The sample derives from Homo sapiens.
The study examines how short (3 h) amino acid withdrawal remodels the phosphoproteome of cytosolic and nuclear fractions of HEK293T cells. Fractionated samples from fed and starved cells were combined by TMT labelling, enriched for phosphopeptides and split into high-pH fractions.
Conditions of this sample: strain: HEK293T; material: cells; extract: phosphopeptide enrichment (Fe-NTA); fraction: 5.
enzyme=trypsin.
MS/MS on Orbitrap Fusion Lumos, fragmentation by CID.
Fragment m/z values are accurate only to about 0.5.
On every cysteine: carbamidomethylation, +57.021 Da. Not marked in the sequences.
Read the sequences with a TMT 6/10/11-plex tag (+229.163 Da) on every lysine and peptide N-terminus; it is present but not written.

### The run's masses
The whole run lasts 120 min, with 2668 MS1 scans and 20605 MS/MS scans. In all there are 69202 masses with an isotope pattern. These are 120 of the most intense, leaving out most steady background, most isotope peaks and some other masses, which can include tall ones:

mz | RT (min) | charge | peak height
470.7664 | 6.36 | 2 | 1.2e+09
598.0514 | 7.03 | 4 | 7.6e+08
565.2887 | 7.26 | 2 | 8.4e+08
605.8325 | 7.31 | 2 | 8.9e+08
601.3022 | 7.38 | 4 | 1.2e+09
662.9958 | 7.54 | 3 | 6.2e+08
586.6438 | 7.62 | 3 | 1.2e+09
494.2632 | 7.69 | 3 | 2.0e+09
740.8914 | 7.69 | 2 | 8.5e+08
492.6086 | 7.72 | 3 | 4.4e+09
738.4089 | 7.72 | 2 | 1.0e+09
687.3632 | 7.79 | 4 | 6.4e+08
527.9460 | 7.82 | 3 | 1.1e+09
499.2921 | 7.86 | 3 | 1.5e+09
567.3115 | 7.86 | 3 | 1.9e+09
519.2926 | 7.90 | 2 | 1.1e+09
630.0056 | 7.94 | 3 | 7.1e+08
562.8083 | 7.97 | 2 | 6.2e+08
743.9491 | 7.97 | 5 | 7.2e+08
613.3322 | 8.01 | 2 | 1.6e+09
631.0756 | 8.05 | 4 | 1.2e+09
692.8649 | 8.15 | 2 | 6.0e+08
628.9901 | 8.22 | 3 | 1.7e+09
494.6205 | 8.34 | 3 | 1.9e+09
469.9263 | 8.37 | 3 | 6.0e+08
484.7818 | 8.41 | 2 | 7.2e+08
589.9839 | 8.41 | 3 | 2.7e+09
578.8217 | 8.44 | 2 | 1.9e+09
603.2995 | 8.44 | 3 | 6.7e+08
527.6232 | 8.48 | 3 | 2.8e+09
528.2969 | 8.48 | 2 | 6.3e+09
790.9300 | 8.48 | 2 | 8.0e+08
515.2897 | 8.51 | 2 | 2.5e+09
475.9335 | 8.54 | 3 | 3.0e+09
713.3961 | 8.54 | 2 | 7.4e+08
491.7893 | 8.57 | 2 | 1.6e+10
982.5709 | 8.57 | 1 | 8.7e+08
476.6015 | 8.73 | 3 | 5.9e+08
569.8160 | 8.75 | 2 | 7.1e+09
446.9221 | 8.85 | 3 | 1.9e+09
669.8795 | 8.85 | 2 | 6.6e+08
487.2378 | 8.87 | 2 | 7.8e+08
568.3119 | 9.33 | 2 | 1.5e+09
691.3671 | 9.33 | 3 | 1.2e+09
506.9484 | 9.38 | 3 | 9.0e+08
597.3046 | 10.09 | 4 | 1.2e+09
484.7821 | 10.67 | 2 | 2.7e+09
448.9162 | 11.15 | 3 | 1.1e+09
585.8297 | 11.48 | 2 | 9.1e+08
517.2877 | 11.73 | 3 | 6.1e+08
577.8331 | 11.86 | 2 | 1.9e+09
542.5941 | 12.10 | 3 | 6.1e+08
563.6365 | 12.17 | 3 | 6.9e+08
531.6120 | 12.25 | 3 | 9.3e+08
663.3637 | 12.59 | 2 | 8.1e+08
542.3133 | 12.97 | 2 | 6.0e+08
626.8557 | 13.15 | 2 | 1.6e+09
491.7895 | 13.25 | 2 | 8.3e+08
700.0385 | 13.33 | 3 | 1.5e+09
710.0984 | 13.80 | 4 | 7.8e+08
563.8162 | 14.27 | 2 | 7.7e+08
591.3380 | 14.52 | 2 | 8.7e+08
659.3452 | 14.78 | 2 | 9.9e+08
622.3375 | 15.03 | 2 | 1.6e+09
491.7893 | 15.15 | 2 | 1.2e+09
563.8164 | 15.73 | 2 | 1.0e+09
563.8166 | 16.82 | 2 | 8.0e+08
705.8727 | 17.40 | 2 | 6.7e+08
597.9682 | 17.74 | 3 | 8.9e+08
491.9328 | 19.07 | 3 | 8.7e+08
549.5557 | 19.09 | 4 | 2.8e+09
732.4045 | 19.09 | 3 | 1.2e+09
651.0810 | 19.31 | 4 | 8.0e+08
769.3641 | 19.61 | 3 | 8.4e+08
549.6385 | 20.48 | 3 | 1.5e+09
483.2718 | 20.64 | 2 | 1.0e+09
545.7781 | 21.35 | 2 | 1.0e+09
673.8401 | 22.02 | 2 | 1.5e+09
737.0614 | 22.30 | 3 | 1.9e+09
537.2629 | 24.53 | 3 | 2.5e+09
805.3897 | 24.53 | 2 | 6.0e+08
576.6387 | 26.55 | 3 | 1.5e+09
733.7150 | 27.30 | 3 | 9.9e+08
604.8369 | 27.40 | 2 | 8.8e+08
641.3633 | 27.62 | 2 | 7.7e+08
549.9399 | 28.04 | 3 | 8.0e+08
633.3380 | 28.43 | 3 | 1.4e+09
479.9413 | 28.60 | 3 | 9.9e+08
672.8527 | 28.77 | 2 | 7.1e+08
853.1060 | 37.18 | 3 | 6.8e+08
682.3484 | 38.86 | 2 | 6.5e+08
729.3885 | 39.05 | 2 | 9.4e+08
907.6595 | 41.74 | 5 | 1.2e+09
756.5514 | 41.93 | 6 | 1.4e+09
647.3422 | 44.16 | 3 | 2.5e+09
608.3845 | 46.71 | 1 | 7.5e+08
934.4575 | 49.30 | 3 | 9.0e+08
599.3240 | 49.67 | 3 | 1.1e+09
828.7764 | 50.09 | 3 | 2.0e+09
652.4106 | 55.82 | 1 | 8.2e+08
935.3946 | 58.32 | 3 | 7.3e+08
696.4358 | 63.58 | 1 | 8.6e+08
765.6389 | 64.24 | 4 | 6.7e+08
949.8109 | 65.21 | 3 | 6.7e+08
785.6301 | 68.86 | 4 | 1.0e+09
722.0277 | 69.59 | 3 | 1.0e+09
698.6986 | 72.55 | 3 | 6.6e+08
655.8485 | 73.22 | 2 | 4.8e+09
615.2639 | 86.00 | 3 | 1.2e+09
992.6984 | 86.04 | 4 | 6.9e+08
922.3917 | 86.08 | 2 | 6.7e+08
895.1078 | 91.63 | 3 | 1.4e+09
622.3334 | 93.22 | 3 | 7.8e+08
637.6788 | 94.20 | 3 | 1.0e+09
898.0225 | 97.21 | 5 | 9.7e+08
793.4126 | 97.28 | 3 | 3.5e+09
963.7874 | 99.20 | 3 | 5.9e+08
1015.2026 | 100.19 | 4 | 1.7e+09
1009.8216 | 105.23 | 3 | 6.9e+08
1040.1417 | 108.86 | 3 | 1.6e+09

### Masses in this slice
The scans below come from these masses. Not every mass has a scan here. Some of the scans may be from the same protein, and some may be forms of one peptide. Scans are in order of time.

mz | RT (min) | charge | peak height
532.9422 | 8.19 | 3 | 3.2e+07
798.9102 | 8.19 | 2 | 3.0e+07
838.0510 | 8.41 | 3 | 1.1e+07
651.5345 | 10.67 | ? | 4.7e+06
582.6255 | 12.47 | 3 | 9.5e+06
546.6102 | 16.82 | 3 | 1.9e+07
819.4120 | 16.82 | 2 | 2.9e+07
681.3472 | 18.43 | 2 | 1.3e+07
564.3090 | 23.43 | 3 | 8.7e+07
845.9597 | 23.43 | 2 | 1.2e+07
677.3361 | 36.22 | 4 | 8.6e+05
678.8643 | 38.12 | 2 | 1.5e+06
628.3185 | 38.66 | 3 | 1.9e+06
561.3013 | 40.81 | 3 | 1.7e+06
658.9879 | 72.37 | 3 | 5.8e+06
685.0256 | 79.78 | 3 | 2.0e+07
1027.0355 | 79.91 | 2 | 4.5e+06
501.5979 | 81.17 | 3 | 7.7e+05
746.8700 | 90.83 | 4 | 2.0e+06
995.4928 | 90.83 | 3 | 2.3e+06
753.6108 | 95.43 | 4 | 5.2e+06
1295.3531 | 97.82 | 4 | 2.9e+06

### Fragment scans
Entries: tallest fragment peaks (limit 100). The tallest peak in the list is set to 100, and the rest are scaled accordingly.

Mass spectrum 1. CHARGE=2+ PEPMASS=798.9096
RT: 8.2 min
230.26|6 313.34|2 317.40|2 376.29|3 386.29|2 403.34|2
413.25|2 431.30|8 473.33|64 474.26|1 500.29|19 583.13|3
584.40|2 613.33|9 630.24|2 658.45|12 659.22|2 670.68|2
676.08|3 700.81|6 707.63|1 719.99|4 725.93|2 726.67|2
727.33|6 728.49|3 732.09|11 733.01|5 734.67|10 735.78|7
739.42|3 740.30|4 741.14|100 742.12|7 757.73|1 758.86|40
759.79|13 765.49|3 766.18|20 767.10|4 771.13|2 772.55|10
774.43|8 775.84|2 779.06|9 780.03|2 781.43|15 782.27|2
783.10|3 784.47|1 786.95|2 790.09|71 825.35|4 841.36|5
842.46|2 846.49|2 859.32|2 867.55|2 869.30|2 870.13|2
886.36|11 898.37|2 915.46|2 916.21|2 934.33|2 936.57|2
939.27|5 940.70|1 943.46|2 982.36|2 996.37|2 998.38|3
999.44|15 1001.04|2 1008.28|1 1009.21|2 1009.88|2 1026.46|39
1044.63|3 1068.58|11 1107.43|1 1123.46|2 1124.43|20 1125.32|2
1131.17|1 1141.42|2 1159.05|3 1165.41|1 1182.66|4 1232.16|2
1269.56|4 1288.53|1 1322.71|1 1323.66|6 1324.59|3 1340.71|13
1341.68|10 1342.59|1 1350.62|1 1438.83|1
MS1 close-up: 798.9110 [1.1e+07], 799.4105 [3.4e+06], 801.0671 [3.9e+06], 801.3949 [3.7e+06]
Assignments: 376.29 is y1; 431.30 is b2; 473.33 is y2; 474.26 is y2 iso1; 500.29 is b3-H3PO4; 584.40 is y3-NH3; 613.33 is b4-H3PO4; 658.45 is y4; 727.33 is b5-H3PO4; 728.49 is b5-H3PO4 iso1; 772.55 is y5; 790.09 is p-H2O++; 825.35 is b5; 841.36 is b6-H3PO4; 842.46 is b6-H3PO4 iso1; 886.36 is y6; 898.37 is b7-H3PO4; 939.27 is b6; 999.44 is y7; 1026.46 is b8-H3PO4; 1068.58 is y8-H3PO4; 1124.43 is b8; 1125.32 is b8 iso1; 1182.66 is y9-H3PO4
Proposed sequence: SNS[+79.9663]LNNGQPK - 98%

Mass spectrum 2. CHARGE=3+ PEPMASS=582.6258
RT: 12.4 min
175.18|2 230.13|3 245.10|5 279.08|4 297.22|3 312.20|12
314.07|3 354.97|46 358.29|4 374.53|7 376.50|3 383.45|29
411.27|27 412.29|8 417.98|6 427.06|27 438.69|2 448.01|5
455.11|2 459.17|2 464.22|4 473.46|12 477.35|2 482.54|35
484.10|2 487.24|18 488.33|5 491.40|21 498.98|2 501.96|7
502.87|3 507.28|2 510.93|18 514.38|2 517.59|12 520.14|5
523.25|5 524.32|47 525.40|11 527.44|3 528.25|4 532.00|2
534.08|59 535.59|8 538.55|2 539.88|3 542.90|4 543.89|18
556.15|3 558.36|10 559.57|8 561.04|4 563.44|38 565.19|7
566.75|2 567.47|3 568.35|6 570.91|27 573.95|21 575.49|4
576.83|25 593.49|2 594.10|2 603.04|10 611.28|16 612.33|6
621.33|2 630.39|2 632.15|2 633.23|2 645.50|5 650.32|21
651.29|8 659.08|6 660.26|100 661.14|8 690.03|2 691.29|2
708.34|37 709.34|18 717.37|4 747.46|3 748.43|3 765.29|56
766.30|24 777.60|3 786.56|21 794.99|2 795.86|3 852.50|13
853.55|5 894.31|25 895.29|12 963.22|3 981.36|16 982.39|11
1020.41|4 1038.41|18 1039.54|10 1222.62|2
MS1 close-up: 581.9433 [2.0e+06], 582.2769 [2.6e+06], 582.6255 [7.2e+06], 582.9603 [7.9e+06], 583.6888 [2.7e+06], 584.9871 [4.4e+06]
Assignments: 175.18 is y1; 312.20 is y2; 354.97 is y6++; 358.29 is b1; 383.45 is y7++; 411.27 is y3; 412.29 is y3 iso1; 427.06 is y8++; 459.17 is a2; 487.24 is b2; 488.33 is b2 iso1; 491.40 is y9++ or b6++; 507.28 is y4-NH3; 510.93 is b7-H2O++; 524.32 is y4; 525.40 is y4 iso1; 576.83 is p-H2O+++; 611.28 is y5; 612.33 is y5 iso1; 630.39 is y11++; 633.23 is b3-NH3; 650.32 is b3; 651.29 is b3 iso1; 708.34 is y6; 709.34 is y6 iso1; 765.29 is b4 or y7; 786.56 is b12++; 852.50 is y8; 853.55 is y8 iso1; 894.31 is b5; 895.29 is b5 iso1; 981.36 is b6 or y9; 1020.41 is b7-H2O; 1038.41 is b7; 1039.54 is b7 iso1; 1222.62 is b9
Proposed sequence: QEYDESGPSIVHR - 99%

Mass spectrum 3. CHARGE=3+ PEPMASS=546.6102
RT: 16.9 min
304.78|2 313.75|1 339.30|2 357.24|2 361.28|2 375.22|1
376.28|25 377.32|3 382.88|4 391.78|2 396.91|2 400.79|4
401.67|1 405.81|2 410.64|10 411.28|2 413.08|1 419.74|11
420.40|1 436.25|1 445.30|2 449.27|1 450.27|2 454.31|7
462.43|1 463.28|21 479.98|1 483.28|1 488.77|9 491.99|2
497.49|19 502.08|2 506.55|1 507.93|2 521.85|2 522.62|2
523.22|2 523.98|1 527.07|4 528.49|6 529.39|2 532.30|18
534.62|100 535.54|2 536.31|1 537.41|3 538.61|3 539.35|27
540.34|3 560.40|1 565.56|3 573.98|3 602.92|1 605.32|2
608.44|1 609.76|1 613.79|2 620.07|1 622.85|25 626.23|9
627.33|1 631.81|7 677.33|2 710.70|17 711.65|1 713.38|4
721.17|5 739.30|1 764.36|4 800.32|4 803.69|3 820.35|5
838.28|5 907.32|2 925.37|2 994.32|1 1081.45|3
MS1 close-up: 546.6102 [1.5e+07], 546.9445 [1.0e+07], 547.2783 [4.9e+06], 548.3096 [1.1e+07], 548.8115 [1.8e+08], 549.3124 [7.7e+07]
Assignments: 357.24 is y4++; 376.28 is y1; 377.32 is y1 iso1; 400.79 is y5++; 410.64 is b6-H2O++; 419.74 is b6++; 463.28 is b7++; 539.35 is y2; 622.85 is b10-H2O++; 626.23 is y3; 627.33 is y3 iso1; 631.81 is b10++; 713.38 is y4; 800.32 is y5; 820.35 is b6-H2O; 838.28 is b6; 1081.45 is b9-H2O
Proposed sequence: GS[+79.9663]PSTVSSSYK - 95%; alternatively GSPS[+79.9663]TVSSSYK - 5%
The fragments leave the site open.

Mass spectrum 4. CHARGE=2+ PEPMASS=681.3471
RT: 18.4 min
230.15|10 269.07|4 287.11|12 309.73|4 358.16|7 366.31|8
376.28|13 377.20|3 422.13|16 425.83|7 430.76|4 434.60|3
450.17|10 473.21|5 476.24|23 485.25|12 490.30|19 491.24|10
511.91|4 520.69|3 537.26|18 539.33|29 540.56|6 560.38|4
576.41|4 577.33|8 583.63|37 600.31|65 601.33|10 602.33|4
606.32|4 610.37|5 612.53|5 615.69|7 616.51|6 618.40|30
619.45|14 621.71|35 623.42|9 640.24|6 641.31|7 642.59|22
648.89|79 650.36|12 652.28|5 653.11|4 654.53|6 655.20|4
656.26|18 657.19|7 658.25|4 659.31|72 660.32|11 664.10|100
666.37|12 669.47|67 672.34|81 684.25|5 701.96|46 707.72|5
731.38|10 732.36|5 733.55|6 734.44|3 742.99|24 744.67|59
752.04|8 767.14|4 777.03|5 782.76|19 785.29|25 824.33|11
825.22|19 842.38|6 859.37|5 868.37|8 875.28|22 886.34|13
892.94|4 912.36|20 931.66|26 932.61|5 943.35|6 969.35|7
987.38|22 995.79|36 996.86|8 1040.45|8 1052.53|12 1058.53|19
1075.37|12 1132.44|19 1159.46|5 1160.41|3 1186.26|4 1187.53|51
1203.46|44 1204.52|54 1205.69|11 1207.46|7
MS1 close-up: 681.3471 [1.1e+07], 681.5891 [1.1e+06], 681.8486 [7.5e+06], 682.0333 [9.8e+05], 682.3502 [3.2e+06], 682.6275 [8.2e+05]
Assignments: 287.11 is b1; 358.16 is y3-NH3; 422.13 is a2; 450.17 is b2; 476.24 is y4; 537.26 is b3; 577.33 is y5; 656.26 is a4; 666.37 is b4-H2O; 672.34 is p-H2O++; 684.25 is b4; 785.29 is b5; 825.22 is y7; 868.37 is b6-H2O; 886.34 is b6; 912.36 is y8; 969.35 is b7-H2O; 987.38 is b7; 1040.45 is b8-H2O; 1058.53 is b8; 1075.37 is y9; 1187.53 is b9
Proposed sequence: GYSFTTTAER - 99%

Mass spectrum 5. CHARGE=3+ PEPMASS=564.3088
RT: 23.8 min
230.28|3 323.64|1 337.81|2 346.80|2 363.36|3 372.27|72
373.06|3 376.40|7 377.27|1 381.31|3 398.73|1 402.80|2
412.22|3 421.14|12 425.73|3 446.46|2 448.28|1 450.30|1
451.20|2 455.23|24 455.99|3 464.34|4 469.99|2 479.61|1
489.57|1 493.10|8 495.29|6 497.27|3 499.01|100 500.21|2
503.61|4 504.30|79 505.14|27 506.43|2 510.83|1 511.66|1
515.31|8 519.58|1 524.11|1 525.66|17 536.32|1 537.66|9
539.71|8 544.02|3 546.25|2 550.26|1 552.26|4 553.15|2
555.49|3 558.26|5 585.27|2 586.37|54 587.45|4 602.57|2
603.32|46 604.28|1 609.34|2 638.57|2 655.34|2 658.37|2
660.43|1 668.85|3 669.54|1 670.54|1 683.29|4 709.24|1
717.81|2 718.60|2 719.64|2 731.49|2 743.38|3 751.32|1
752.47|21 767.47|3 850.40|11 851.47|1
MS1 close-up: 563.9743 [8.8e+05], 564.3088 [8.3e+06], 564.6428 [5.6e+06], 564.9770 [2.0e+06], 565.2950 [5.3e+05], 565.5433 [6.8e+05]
Assignments: 372.27 is b3-H3PO4++; 421.14 is b3++ or b4-H3PO4++; 425.73 is y5++; 504.30 is b5-H3PO4++; 586.37 is y3; 587.45 is y3 iso1; 658.37 is b7++; 743.38 is b3-H3PO4; 752.47 is y5-H3PO4; 850.40 is y5; 851.47 is y5 iso1
Proposed sequence: SKS[+79.9663]PS[+79.9663]PLK - 95%

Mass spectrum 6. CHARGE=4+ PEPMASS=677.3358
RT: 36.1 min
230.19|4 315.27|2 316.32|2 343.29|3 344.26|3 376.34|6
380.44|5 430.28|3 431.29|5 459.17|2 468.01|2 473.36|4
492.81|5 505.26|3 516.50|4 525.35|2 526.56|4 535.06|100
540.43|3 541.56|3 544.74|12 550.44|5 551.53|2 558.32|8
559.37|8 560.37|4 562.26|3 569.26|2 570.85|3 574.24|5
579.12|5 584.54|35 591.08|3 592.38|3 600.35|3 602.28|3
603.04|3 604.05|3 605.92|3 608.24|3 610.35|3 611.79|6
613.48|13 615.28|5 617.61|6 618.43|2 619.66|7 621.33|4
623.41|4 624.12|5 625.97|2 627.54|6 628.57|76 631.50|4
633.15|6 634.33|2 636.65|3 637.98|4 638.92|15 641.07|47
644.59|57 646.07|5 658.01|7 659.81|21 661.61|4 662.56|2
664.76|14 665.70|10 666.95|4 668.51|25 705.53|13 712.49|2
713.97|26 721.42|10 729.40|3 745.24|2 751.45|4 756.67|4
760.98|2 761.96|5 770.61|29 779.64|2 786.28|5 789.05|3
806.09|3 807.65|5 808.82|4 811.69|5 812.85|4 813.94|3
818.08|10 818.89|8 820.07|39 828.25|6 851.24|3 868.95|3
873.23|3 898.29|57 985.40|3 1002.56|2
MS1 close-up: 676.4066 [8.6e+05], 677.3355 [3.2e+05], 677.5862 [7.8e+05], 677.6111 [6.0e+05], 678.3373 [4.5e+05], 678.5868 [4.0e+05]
Assignments: 344.26 is b1; 376.34 is y1; 459.17 is b2; 535.06 is y8++; 558.32 is b3; 584.54 is y9++; 615.28 is b4; 641.07 is y10++ or y15+++; 664.76 is b12-H3PO4++; 705.53 is y11++; 713.97 is b12++; 721.42 is b13-H3PO4++; 729.40 is b6; 770.61 is b13++; 820.07 is b14++; 1002.56 is b9
Proposed sequence: NDVGGGGSES[+79.9663]QELVPRPGGNNK - 55%; alternatively NDVGGGGS[+79.9663]ESQELVPRPGGNNK - 45%
The fragments leave the site open.

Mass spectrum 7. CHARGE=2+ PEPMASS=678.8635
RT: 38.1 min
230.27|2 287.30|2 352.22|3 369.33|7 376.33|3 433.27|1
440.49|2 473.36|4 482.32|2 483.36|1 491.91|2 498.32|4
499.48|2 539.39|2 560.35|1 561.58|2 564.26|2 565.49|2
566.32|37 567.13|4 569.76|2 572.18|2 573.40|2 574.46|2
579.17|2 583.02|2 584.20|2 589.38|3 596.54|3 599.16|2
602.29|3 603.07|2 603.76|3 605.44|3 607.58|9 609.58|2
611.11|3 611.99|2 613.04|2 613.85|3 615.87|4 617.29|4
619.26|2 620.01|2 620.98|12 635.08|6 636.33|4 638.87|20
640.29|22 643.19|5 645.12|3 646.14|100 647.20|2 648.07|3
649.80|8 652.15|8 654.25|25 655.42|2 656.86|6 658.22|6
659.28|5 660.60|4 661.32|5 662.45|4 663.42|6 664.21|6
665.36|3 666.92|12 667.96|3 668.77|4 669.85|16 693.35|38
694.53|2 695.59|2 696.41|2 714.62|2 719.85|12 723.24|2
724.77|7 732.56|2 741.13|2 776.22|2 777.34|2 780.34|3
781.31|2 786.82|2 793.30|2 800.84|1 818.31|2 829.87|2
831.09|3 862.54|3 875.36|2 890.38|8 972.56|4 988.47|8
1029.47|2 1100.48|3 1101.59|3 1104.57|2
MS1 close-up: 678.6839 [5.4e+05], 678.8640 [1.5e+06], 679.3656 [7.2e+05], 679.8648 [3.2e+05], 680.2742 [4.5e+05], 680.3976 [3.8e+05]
Assignments: 352.22 is y3-NH3; 369.33 is y3; 539.39 is y5; 566.32 is b4-H3PO4; 567.13 is b4-H3PO4 iso1; 646.14 is b4-H2O; 647.20 is b4-H2O iso1; 663.42 is b5-H3PO4; 664.21 is b4; 665.36 is b4 iso1; 669.85 is p-H2O++; 693.35 is y7; 694.53 is y7 iso1; 777.34 is b7-H3PO4; 818.31 is b6; 890.38 is b8-H3PO4; 972.56 is y10-H3PO4; 988.47 is b8
Proposed sequence: GPVT[+79.9663]PGGLPPR - 99%

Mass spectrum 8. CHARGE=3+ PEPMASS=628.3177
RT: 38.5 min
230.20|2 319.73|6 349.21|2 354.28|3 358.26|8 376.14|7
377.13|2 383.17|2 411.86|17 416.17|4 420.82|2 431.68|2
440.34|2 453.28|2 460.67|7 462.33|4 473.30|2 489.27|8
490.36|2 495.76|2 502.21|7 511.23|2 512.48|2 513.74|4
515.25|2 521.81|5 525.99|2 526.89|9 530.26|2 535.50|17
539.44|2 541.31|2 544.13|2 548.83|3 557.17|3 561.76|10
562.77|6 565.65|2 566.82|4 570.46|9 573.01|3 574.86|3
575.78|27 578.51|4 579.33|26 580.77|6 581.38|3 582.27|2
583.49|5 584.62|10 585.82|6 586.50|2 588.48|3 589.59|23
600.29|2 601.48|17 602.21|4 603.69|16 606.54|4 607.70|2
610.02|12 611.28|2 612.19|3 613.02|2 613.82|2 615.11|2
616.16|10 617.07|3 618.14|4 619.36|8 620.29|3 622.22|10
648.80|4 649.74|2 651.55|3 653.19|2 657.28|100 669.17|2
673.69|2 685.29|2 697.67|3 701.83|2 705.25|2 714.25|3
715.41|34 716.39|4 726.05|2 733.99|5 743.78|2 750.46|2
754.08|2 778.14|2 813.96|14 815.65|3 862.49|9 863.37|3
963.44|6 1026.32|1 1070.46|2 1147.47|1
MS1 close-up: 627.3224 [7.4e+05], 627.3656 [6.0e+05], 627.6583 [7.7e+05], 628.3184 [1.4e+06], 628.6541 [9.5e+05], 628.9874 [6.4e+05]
Assignments: 354.28 is b4-H3PO4++; 376.14 is y1; 377.13 is y1 iso1; 411.86 is b5-H3PO4++; 431.68 is y5++; 460.67 is b5++; 462.33 is b6-H3PO4++; 489.27 is y2; 490.36 is y2 iso1; 511.23 is b6++; 575.78 is b7-H2O++; 584.62 is b7++ or b8-H3PO4++; 622.22 is p-H2O+++; 648.80 is b9-H3PO4++; 715.41 is y4; 716.39 is y4 iso1; 862.49 is y5; 863.37 is y5 iso1; 963.44 is y6; 1070.46 is b7-H3PO4
Proposed sequence: RHDS[+79.9663]DTFPELK - 98%

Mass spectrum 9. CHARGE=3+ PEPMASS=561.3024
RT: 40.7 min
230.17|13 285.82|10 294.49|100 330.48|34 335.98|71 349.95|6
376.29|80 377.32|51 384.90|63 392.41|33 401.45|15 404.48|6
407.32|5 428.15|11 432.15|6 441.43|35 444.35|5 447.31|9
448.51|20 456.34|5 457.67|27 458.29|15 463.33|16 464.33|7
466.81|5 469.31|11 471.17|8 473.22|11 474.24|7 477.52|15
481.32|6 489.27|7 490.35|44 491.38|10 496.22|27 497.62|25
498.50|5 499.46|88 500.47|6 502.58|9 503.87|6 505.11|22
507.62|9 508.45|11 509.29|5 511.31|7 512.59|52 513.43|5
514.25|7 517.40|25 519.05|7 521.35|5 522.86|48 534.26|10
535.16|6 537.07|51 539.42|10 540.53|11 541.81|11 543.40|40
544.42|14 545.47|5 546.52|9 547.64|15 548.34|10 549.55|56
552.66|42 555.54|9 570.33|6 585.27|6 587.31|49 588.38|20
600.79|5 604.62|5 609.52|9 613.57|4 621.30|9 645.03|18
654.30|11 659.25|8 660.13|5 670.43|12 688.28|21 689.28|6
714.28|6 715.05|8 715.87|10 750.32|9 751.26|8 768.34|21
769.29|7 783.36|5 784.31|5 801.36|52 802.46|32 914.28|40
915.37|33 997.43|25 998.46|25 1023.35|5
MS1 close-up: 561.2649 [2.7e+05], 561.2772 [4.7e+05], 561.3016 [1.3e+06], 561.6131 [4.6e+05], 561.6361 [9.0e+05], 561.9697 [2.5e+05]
Assignments: 376.29 is y1; 384.90 is y4++; 392.41 is b6-H2O++ or y5-H3PO4++; 401.45 is b6++; 441.43 is y5++; 457.67 is b7++; 473.22 is y2-NH3; 477.52 is y7-H3PO4++; 490.35 is y2; 491.38 is y2 iso1; 497.62 is y6++; 499.46 is b8-H3PO4++; 539.42 is b8-H2O++; 555.54 is p-H2O+++; 570.33 is y3-NH3; 587.31 is y3; 588.38 is y3 iso1; 670.43 is y4-H3PO4; 688.28 is b5; 689.28 is b5 iso1; 750.32 is y4-H2O; 768.34 is y4; 769.29 is y4 iso1; 801.36 is b6; 802.46 is b6 iso1; 914.28 is b7; 997.43 is b8-H3PO4
Proposed sequence: GNETGLIT[+79.9663]PNK - 95%

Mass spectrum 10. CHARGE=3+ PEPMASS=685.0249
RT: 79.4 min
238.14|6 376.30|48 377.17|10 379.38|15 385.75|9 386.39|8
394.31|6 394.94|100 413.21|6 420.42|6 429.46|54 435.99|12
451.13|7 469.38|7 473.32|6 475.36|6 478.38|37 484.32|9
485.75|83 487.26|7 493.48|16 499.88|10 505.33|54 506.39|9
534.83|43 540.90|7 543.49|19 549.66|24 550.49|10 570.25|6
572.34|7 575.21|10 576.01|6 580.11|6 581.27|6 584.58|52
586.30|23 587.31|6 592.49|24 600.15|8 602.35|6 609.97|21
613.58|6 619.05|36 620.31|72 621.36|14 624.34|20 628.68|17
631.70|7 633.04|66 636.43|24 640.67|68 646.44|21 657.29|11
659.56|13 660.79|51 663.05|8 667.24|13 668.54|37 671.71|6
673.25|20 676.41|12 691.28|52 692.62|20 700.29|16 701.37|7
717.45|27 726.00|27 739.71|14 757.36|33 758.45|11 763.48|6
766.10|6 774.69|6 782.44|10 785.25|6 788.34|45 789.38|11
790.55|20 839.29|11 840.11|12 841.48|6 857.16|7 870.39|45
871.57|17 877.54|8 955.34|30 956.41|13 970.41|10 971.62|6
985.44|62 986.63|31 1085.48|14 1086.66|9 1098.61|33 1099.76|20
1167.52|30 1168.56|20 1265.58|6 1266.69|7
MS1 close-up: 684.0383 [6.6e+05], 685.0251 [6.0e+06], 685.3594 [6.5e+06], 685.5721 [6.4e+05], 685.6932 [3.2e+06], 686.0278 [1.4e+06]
Assignments: 376.30 is y1; 377.17 is y1 iso1; 394.94 is y5++; 435.99 is b7++; 478.38 is y6++; 484.32 is b8-H2O++; 485.75 is y7-H3PO4++; 487.26 is y2-H2O; 493.48 is b8++; 505.33 is y2; 506.39 is y2 iso1; 534.83 is y7++; 540.90 is b9-H2O++; 549.66 is b9++; 584.58 is b10-H3PO4++; 586.30 is b4; 587.31 is b4 iso1; 592.49 is y8++; 602.35 is y3-H2O; 620.31 is y3; 621.36 is y3 iso1; 624.34 is b10-H2O++; 633.04 is b11-H3PO4++ or b10++; 668.54 is b12-H3PO4++; 691.28 is y4; 700.29 is b5; 701.37 is b5 iso1; 717.45 is b12++; 757.36 is b6; 758.45 is b6 iso1; 788.34 is y5; 789.38 is y5 iso1; 790.55 is b14-H3PO4++; 839.29 is b14++; 870.39 is b7; 871.57 is b7 iso1; 955.34 is y6; 956.41 is y6 iso1; 985.44 is b8; 986.63 is b8 iso1; 1085.48 is y8-H3PO4; 1086.66 is y8-H3PO4 iso1; 1098.61 is b9; 1099.76 is b9 iso1; 1265.58 is b10
Proposed sequence: GVVTNGLDLS[+79.9663]PADEK - 99%

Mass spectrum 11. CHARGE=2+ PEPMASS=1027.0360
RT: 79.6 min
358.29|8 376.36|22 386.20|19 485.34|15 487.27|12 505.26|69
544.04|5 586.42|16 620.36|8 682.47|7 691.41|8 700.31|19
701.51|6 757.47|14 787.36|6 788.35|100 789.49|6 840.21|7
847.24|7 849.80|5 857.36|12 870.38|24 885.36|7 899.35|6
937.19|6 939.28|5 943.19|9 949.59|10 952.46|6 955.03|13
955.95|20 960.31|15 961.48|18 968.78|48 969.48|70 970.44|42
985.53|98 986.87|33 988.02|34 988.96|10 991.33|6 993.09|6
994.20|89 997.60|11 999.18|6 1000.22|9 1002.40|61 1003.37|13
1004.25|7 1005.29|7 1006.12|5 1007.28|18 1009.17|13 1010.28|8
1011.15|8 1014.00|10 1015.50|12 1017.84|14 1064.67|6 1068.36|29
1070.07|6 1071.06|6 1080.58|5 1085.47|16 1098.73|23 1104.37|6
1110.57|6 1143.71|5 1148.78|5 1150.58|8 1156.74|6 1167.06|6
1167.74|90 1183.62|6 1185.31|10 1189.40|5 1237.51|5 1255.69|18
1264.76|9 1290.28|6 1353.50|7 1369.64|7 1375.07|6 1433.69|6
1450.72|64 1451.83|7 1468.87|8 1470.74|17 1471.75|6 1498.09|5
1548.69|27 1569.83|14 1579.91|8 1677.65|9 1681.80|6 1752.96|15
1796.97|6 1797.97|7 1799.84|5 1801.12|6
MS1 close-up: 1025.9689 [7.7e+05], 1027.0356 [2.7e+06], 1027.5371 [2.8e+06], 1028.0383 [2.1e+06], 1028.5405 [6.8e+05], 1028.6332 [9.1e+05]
Same neutral mass as scan 10, at another charge and at about the same time. Shared peaks include that scan's b7, b8, b9, y1, y2, y3, y4 and y5.
Assignments: 376.36 is y1; 386.20 is b2; 485.34 is b3; 487.27 is y2-H2O; 505.26 is y2; 586.42 is b4; 620.36 is y3; 682.47 is b5-H2O; 691.41 is y4; 700.31 is b5; 701.51 is b5 iso1; 757.47 is b6; 788.35 is y5; 789.49 is y5 iso1; 857.36 is y6-H3PO4; 870.38 is b7; 985.53 is b8; 1017.84 is p-H2O++; 1068.36 is y7; 1080.58 is b9-H2O; 1085.47 is y8-H3PO4; 1098.73 is b9; 1167.74 is b10-H3PO4; 1183.62 is y8; 1255.69 is y10-H3PO4; 1264.76 is b11-H3PO4; 1353.50 is y10; 1369.64 is y11-H3PO4; 1433.69 is b12; 1450.72 is b13-H3PO4; 1451.83 is b13-H3PO4 iso1; 1470.74 is y12-H3PO4; 1471.75 is y12-H3PO4 iso1; 1548.69 is b13; 1569.83 is y13-H3PO4; 1579.91 is b14-H3PO4; 1677.65 is b14
Proposed sequence: GVVTNGLDLS[+79.9663]PADEK - 99%

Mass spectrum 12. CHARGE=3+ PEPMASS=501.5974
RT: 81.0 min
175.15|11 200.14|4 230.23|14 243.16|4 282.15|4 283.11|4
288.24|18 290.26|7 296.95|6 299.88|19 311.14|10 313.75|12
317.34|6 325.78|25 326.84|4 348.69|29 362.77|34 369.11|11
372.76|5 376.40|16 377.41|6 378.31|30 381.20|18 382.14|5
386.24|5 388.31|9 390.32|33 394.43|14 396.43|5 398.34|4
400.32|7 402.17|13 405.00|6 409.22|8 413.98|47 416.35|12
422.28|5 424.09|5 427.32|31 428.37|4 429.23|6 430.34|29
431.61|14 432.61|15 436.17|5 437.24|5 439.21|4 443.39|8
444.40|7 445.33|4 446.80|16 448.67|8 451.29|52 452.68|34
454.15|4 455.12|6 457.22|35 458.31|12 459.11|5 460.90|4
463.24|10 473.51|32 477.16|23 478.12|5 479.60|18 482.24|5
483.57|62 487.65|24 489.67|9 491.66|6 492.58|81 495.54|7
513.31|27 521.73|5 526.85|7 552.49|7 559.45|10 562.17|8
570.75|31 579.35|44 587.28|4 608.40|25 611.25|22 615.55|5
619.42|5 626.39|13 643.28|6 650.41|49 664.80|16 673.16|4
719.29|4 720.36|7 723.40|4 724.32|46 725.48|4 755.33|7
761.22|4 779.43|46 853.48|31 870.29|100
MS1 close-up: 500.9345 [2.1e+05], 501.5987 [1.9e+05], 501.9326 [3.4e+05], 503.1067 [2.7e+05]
Assignments: 175.15 is y1; 288.24 is y2; 325.78 is y5++; 378.31 is b5-H3PO4++; 390.32 is y6++; 400.32 is b2-H3PO4; 413.98 is b6-H3PO4++; 427.32 is b5++; 446.80 is y7++; 451.29 is y3; 513.31 is b3-H3PO4; 559.45 is b8-H3PO4++; 579.35 is y4; 608.40 is b8++; 611.25 is b3; 626.39 is b4-H3PO4; 650.41 is y5; 664.80 is b9++; 724.32 is b4; 725.48 is b4 iso1; 779.43 is y6; 853.48 is b5
Proposed sequence: TS[+79.9663]IIEAQYLR - 55%; alternatively T[+79.9663]SIIEAQYLR - 40%
The fragments leave the site open.

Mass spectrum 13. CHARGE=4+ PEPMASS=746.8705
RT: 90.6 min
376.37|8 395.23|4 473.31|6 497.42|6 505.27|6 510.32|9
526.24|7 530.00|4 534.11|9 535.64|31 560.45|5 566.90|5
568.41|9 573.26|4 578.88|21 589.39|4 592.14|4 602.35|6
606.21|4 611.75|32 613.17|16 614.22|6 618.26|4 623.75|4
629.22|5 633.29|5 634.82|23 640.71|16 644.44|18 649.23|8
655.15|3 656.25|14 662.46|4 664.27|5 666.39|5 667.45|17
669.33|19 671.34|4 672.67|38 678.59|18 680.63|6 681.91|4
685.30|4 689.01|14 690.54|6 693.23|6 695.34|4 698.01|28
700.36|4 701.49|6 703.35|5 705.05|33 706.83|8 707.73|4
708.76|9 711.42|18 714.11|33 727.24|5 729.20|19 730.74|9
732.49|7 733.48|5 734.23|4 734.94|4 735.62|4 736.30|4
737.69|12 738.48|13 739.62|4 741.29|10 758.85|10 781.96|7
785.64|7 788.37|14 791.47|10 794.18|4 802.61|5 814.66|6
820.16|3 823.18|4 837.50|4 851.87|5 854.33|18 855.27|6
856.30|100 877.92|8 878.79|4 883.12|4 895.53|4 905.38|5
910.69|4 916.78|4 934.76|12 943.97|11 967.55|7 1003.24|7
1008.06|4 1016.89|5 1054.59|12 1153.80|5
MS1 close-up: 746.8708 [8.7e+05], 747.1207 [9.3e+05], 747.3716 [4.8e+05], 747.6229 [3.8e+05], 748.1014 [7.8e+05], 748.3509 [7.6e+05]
Assignments: 395.23 is y3; 473.31 is b2; 510.32 is b7-H3PO4++; 526.24 is y4; 535.64 is b10-H3PO4+++; 568.41 is b10+++ or y10-H2O++; 611.75 is b12-H3PO4+++ or b11+++; 613.17 is y5; 614.22 is y5 iso1; 644.44 is b12+++; 656.25 is b4-H3PO4; 669.33 is y15+++; 741.29 is y6; 791.47 is b16+++; 854.33 is y7; 855.27 is y7 iso1; 877.92 is y13++; 934.76 is y14++; 967.55 is y8; 1054.59 is y9
Proposed sequence: ENNS[+79.9663]PEHLKDEVSIIQSMGYR - 99%

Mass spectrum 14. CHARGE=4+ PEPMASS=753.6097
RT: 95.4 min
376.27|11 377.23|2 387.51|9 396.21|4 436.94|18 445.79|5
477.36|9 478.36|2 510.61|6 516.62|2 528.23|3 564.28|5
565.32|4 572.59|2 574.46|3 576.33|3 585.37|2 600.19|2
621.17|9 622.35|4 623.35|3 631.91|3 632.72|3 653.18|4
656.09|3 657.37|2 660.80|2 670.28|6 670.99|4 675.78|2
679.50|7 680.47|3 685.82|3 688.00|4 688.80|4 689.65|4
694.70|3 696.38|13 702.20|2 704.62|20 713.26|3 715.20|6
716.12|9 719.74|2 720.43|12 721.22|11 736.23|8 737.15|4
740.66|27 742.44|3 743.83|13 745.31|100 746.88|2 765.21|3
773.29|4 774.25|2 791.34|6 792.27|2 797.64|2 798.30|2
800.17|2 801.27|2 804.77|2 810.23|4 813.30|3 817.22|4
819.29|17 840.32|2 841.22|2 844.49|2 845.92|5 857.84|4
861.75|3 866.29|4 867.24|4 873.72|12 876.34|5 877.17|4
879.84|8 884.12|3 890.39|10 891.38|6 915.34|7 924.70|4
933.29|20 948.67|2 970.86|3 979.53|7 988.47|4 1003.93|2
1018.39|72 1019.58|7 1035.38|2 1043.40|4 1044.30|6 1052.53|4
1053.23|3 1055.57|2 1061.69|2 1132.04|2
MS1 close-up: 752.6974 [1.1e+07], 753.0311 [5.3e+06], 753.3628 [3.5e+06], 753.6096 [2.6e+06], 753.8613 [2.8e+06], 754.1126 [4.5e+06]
Assignments: 376.27 is y1; 377.23 is y1 iso1; 477.36 is y2; 478.36 is y2 iso1; 576.33 is b3; 621.17 is y4; 622.35 is y4 iso1; 704.62 is b4; 745.31 is b11++; 819.29 is b12++; 890.39 is b6; 891.38 is b6 iso1; 933.29 is b14++ or y14++; 1018.39 is b16-H3PO4++
Proposed sequence: AFQQSVEQDNLFDIS[+79.9663]TEEGSTK - 60%; alternatively AFQQSVEQDNLFDIST[+79.9663]EEGSTK - 40%
The fragments leave the site open.

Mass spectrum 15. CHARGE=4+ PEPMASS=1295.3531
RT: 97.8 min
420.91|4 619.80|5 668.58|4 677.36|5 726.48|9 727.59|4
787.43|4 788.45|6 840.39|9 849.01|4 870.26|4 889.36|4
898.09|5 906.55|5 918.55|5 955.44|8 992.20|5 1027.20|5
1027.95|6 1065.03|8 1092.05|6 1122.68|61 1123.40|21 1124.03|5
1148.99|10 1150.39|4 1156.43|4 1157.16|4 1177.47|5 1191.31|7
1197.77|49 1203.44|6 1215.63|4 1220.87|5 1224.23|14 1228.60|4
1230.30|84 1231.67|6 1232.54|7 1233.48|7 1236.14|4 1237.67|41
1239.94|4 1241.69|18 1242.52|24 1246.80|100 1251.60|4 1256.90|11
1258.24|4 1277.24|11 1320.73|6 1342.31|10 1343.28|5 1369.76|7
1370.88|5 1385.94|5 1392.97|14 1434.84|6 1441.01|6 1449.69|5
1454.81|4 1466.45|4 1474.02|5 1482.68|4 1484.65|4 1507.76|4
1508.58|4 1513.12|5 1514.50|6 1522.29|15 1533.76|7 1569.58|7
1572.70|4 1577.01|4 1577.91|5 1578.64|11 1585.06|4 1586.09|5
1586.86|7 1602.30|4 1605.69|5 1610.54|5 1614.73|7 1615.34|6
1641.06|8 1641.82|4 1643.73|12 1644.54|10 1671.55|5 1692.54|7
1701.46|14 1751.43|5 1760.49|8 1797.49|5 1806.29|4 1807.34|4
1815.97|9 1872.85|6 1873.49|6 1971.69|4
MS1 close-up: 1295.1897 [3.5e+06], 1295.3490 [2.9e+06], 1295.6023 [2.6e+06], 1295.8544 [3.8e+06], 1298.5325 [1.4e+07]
Assignments: 420.91 is b4-H3PO4++; 726.48 is b9-H3PO4++; 898.09 is b12-H3PO4++; 955.44 is b13-H3PO4++; 1148.99 is b16-H3PO4++; 1197.77 is b16++; 1215.63 is y9-NH3; 1320.73 is b19-H3PO4++; 1342.31 is y22++; 1392.97 is y23++ or b32+++; 1434.84 is b8; 1449.69 is b21-H3PO4++; 1484.65 is y11; 1514.50 is b22-H3PO4++; 1643.73 is y27++; 1671.55 is b25-H3PO4++; 1701.46 is y28++; 1872.85 is y31++
Proposed sequence: KAS[+79.9663]IS[+79.9663]LTDDEVDDEEETIEEEEANEGVVDHQTELSNLAK - 60%; alternatively KAS[+79.9663]ISLT[+79.9663]DDEVDDEEETIEEEEANEGVVDHQTELSNLAK - 25%; alternatively KASIS[+79.9663]LT[+79.9663]DDEVDDEEETIEEEEANEGVVDHQTELSNLAK - 15%
The fragments leave the site open.

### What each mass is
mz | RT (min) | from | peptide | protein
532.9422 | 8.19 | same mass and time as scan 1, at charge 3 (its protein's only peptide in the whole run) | SNS[+79.9663]LNNGQPK | KIF1B (rests on one peptide)
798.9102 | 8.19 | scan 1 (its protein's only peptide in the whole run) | SNS[+79.9663]LNNGQPK | KIF1B (rests on one peptide)
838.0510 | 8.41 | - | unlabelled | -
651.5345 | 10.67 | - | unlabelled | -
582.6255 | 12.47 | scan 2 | QEYDESGPSIVHR | ACTG1 (or a close relative)
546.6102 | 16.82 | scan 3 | GS[+79.9663]PSTVSSSYK (site uncertain) | NEFM
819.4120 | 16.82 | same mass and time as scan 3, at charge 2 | GS[+79.9663]PSTVSSSYK (site uncertain) | NEFM
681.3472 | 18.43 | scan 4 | GYSFTTTAER | ACTG1 (or a close relative)
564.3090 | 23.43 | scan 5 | SKS[+79.9663]PS[+79.9663]PLK | PCF11
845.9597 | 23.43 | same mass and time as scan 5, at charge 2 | SKS[+79.9663]PS[+79.9663]PLK | PCF11
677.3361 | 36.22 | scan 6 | NDVGGGGSES[+79.9663]QELVPRPGGNNK (site uncertain) | SNIP1
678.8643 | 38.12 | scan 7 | GPVT[+79.9663]PGGLPPR | CSTF2T
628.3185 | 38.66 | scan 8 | RHDS[+79.9663]DTFPELK | BRCA1
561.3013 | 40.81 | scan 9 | GNETGLIT[+79.9663]PNK | BRCA1
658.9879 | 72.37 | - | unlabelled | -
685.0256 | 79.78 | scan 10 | GVVTNGLDLS[+79.9663]PADEK | NEFM
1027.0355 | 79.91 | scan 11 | GVVTNGLDLS[+79.9663]PADEK | NEFM
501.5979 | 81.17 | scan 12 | TS[+79.9663]IIEAQYLR (site uncertain) | PDCD11
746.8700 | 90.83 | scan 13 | ENNS[+79.9663]PEHLKDEVSIIQSMGYR | BRCA1
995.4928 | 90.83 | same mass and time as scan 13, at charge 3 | ENNS[+79.9663]PEHLKDEVSIIQSMGYR | BRCA1
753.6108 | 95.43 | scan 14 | AFQQSVEQDNLFDIS[+79.9663]TEEGSTK (site uncertain) | PDCD11
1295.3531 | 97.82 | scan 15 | KAS[+79.9663]IS[+79.9663]LTDDEVDDEEETIEEEEANEGVVDHQTELSNLAK (site uncertain) | EP400

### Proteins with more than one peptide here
- Scans 2 and 4: 2 peptides of Actin, cytoplasmic 2 (ACTG1, P63261). These scans cover residues 197-206 and 360-372 of its 375 residues. Each could also come from a close relative.
- Scans 3, 10 and 11: 2 peptides of Neurofilament medium polypeptide (NEFM, P07197). These scans cover residues 43-53 and 828-842 of its 916 residues.
- Scans 8, 9 and 13: 3 peptides of Breast cancer type 1 susceptibility protein (BRCA1, P38398). These scans cover residues 111-131, 691-701 and 960-970 of its 1863 residues.
- Scans 12 and 14: 2 peptides of Protein RRP5 homolog (PDCD11, Q14690). These scans cover residues 22-43 and 437-446 of its 1871 residues.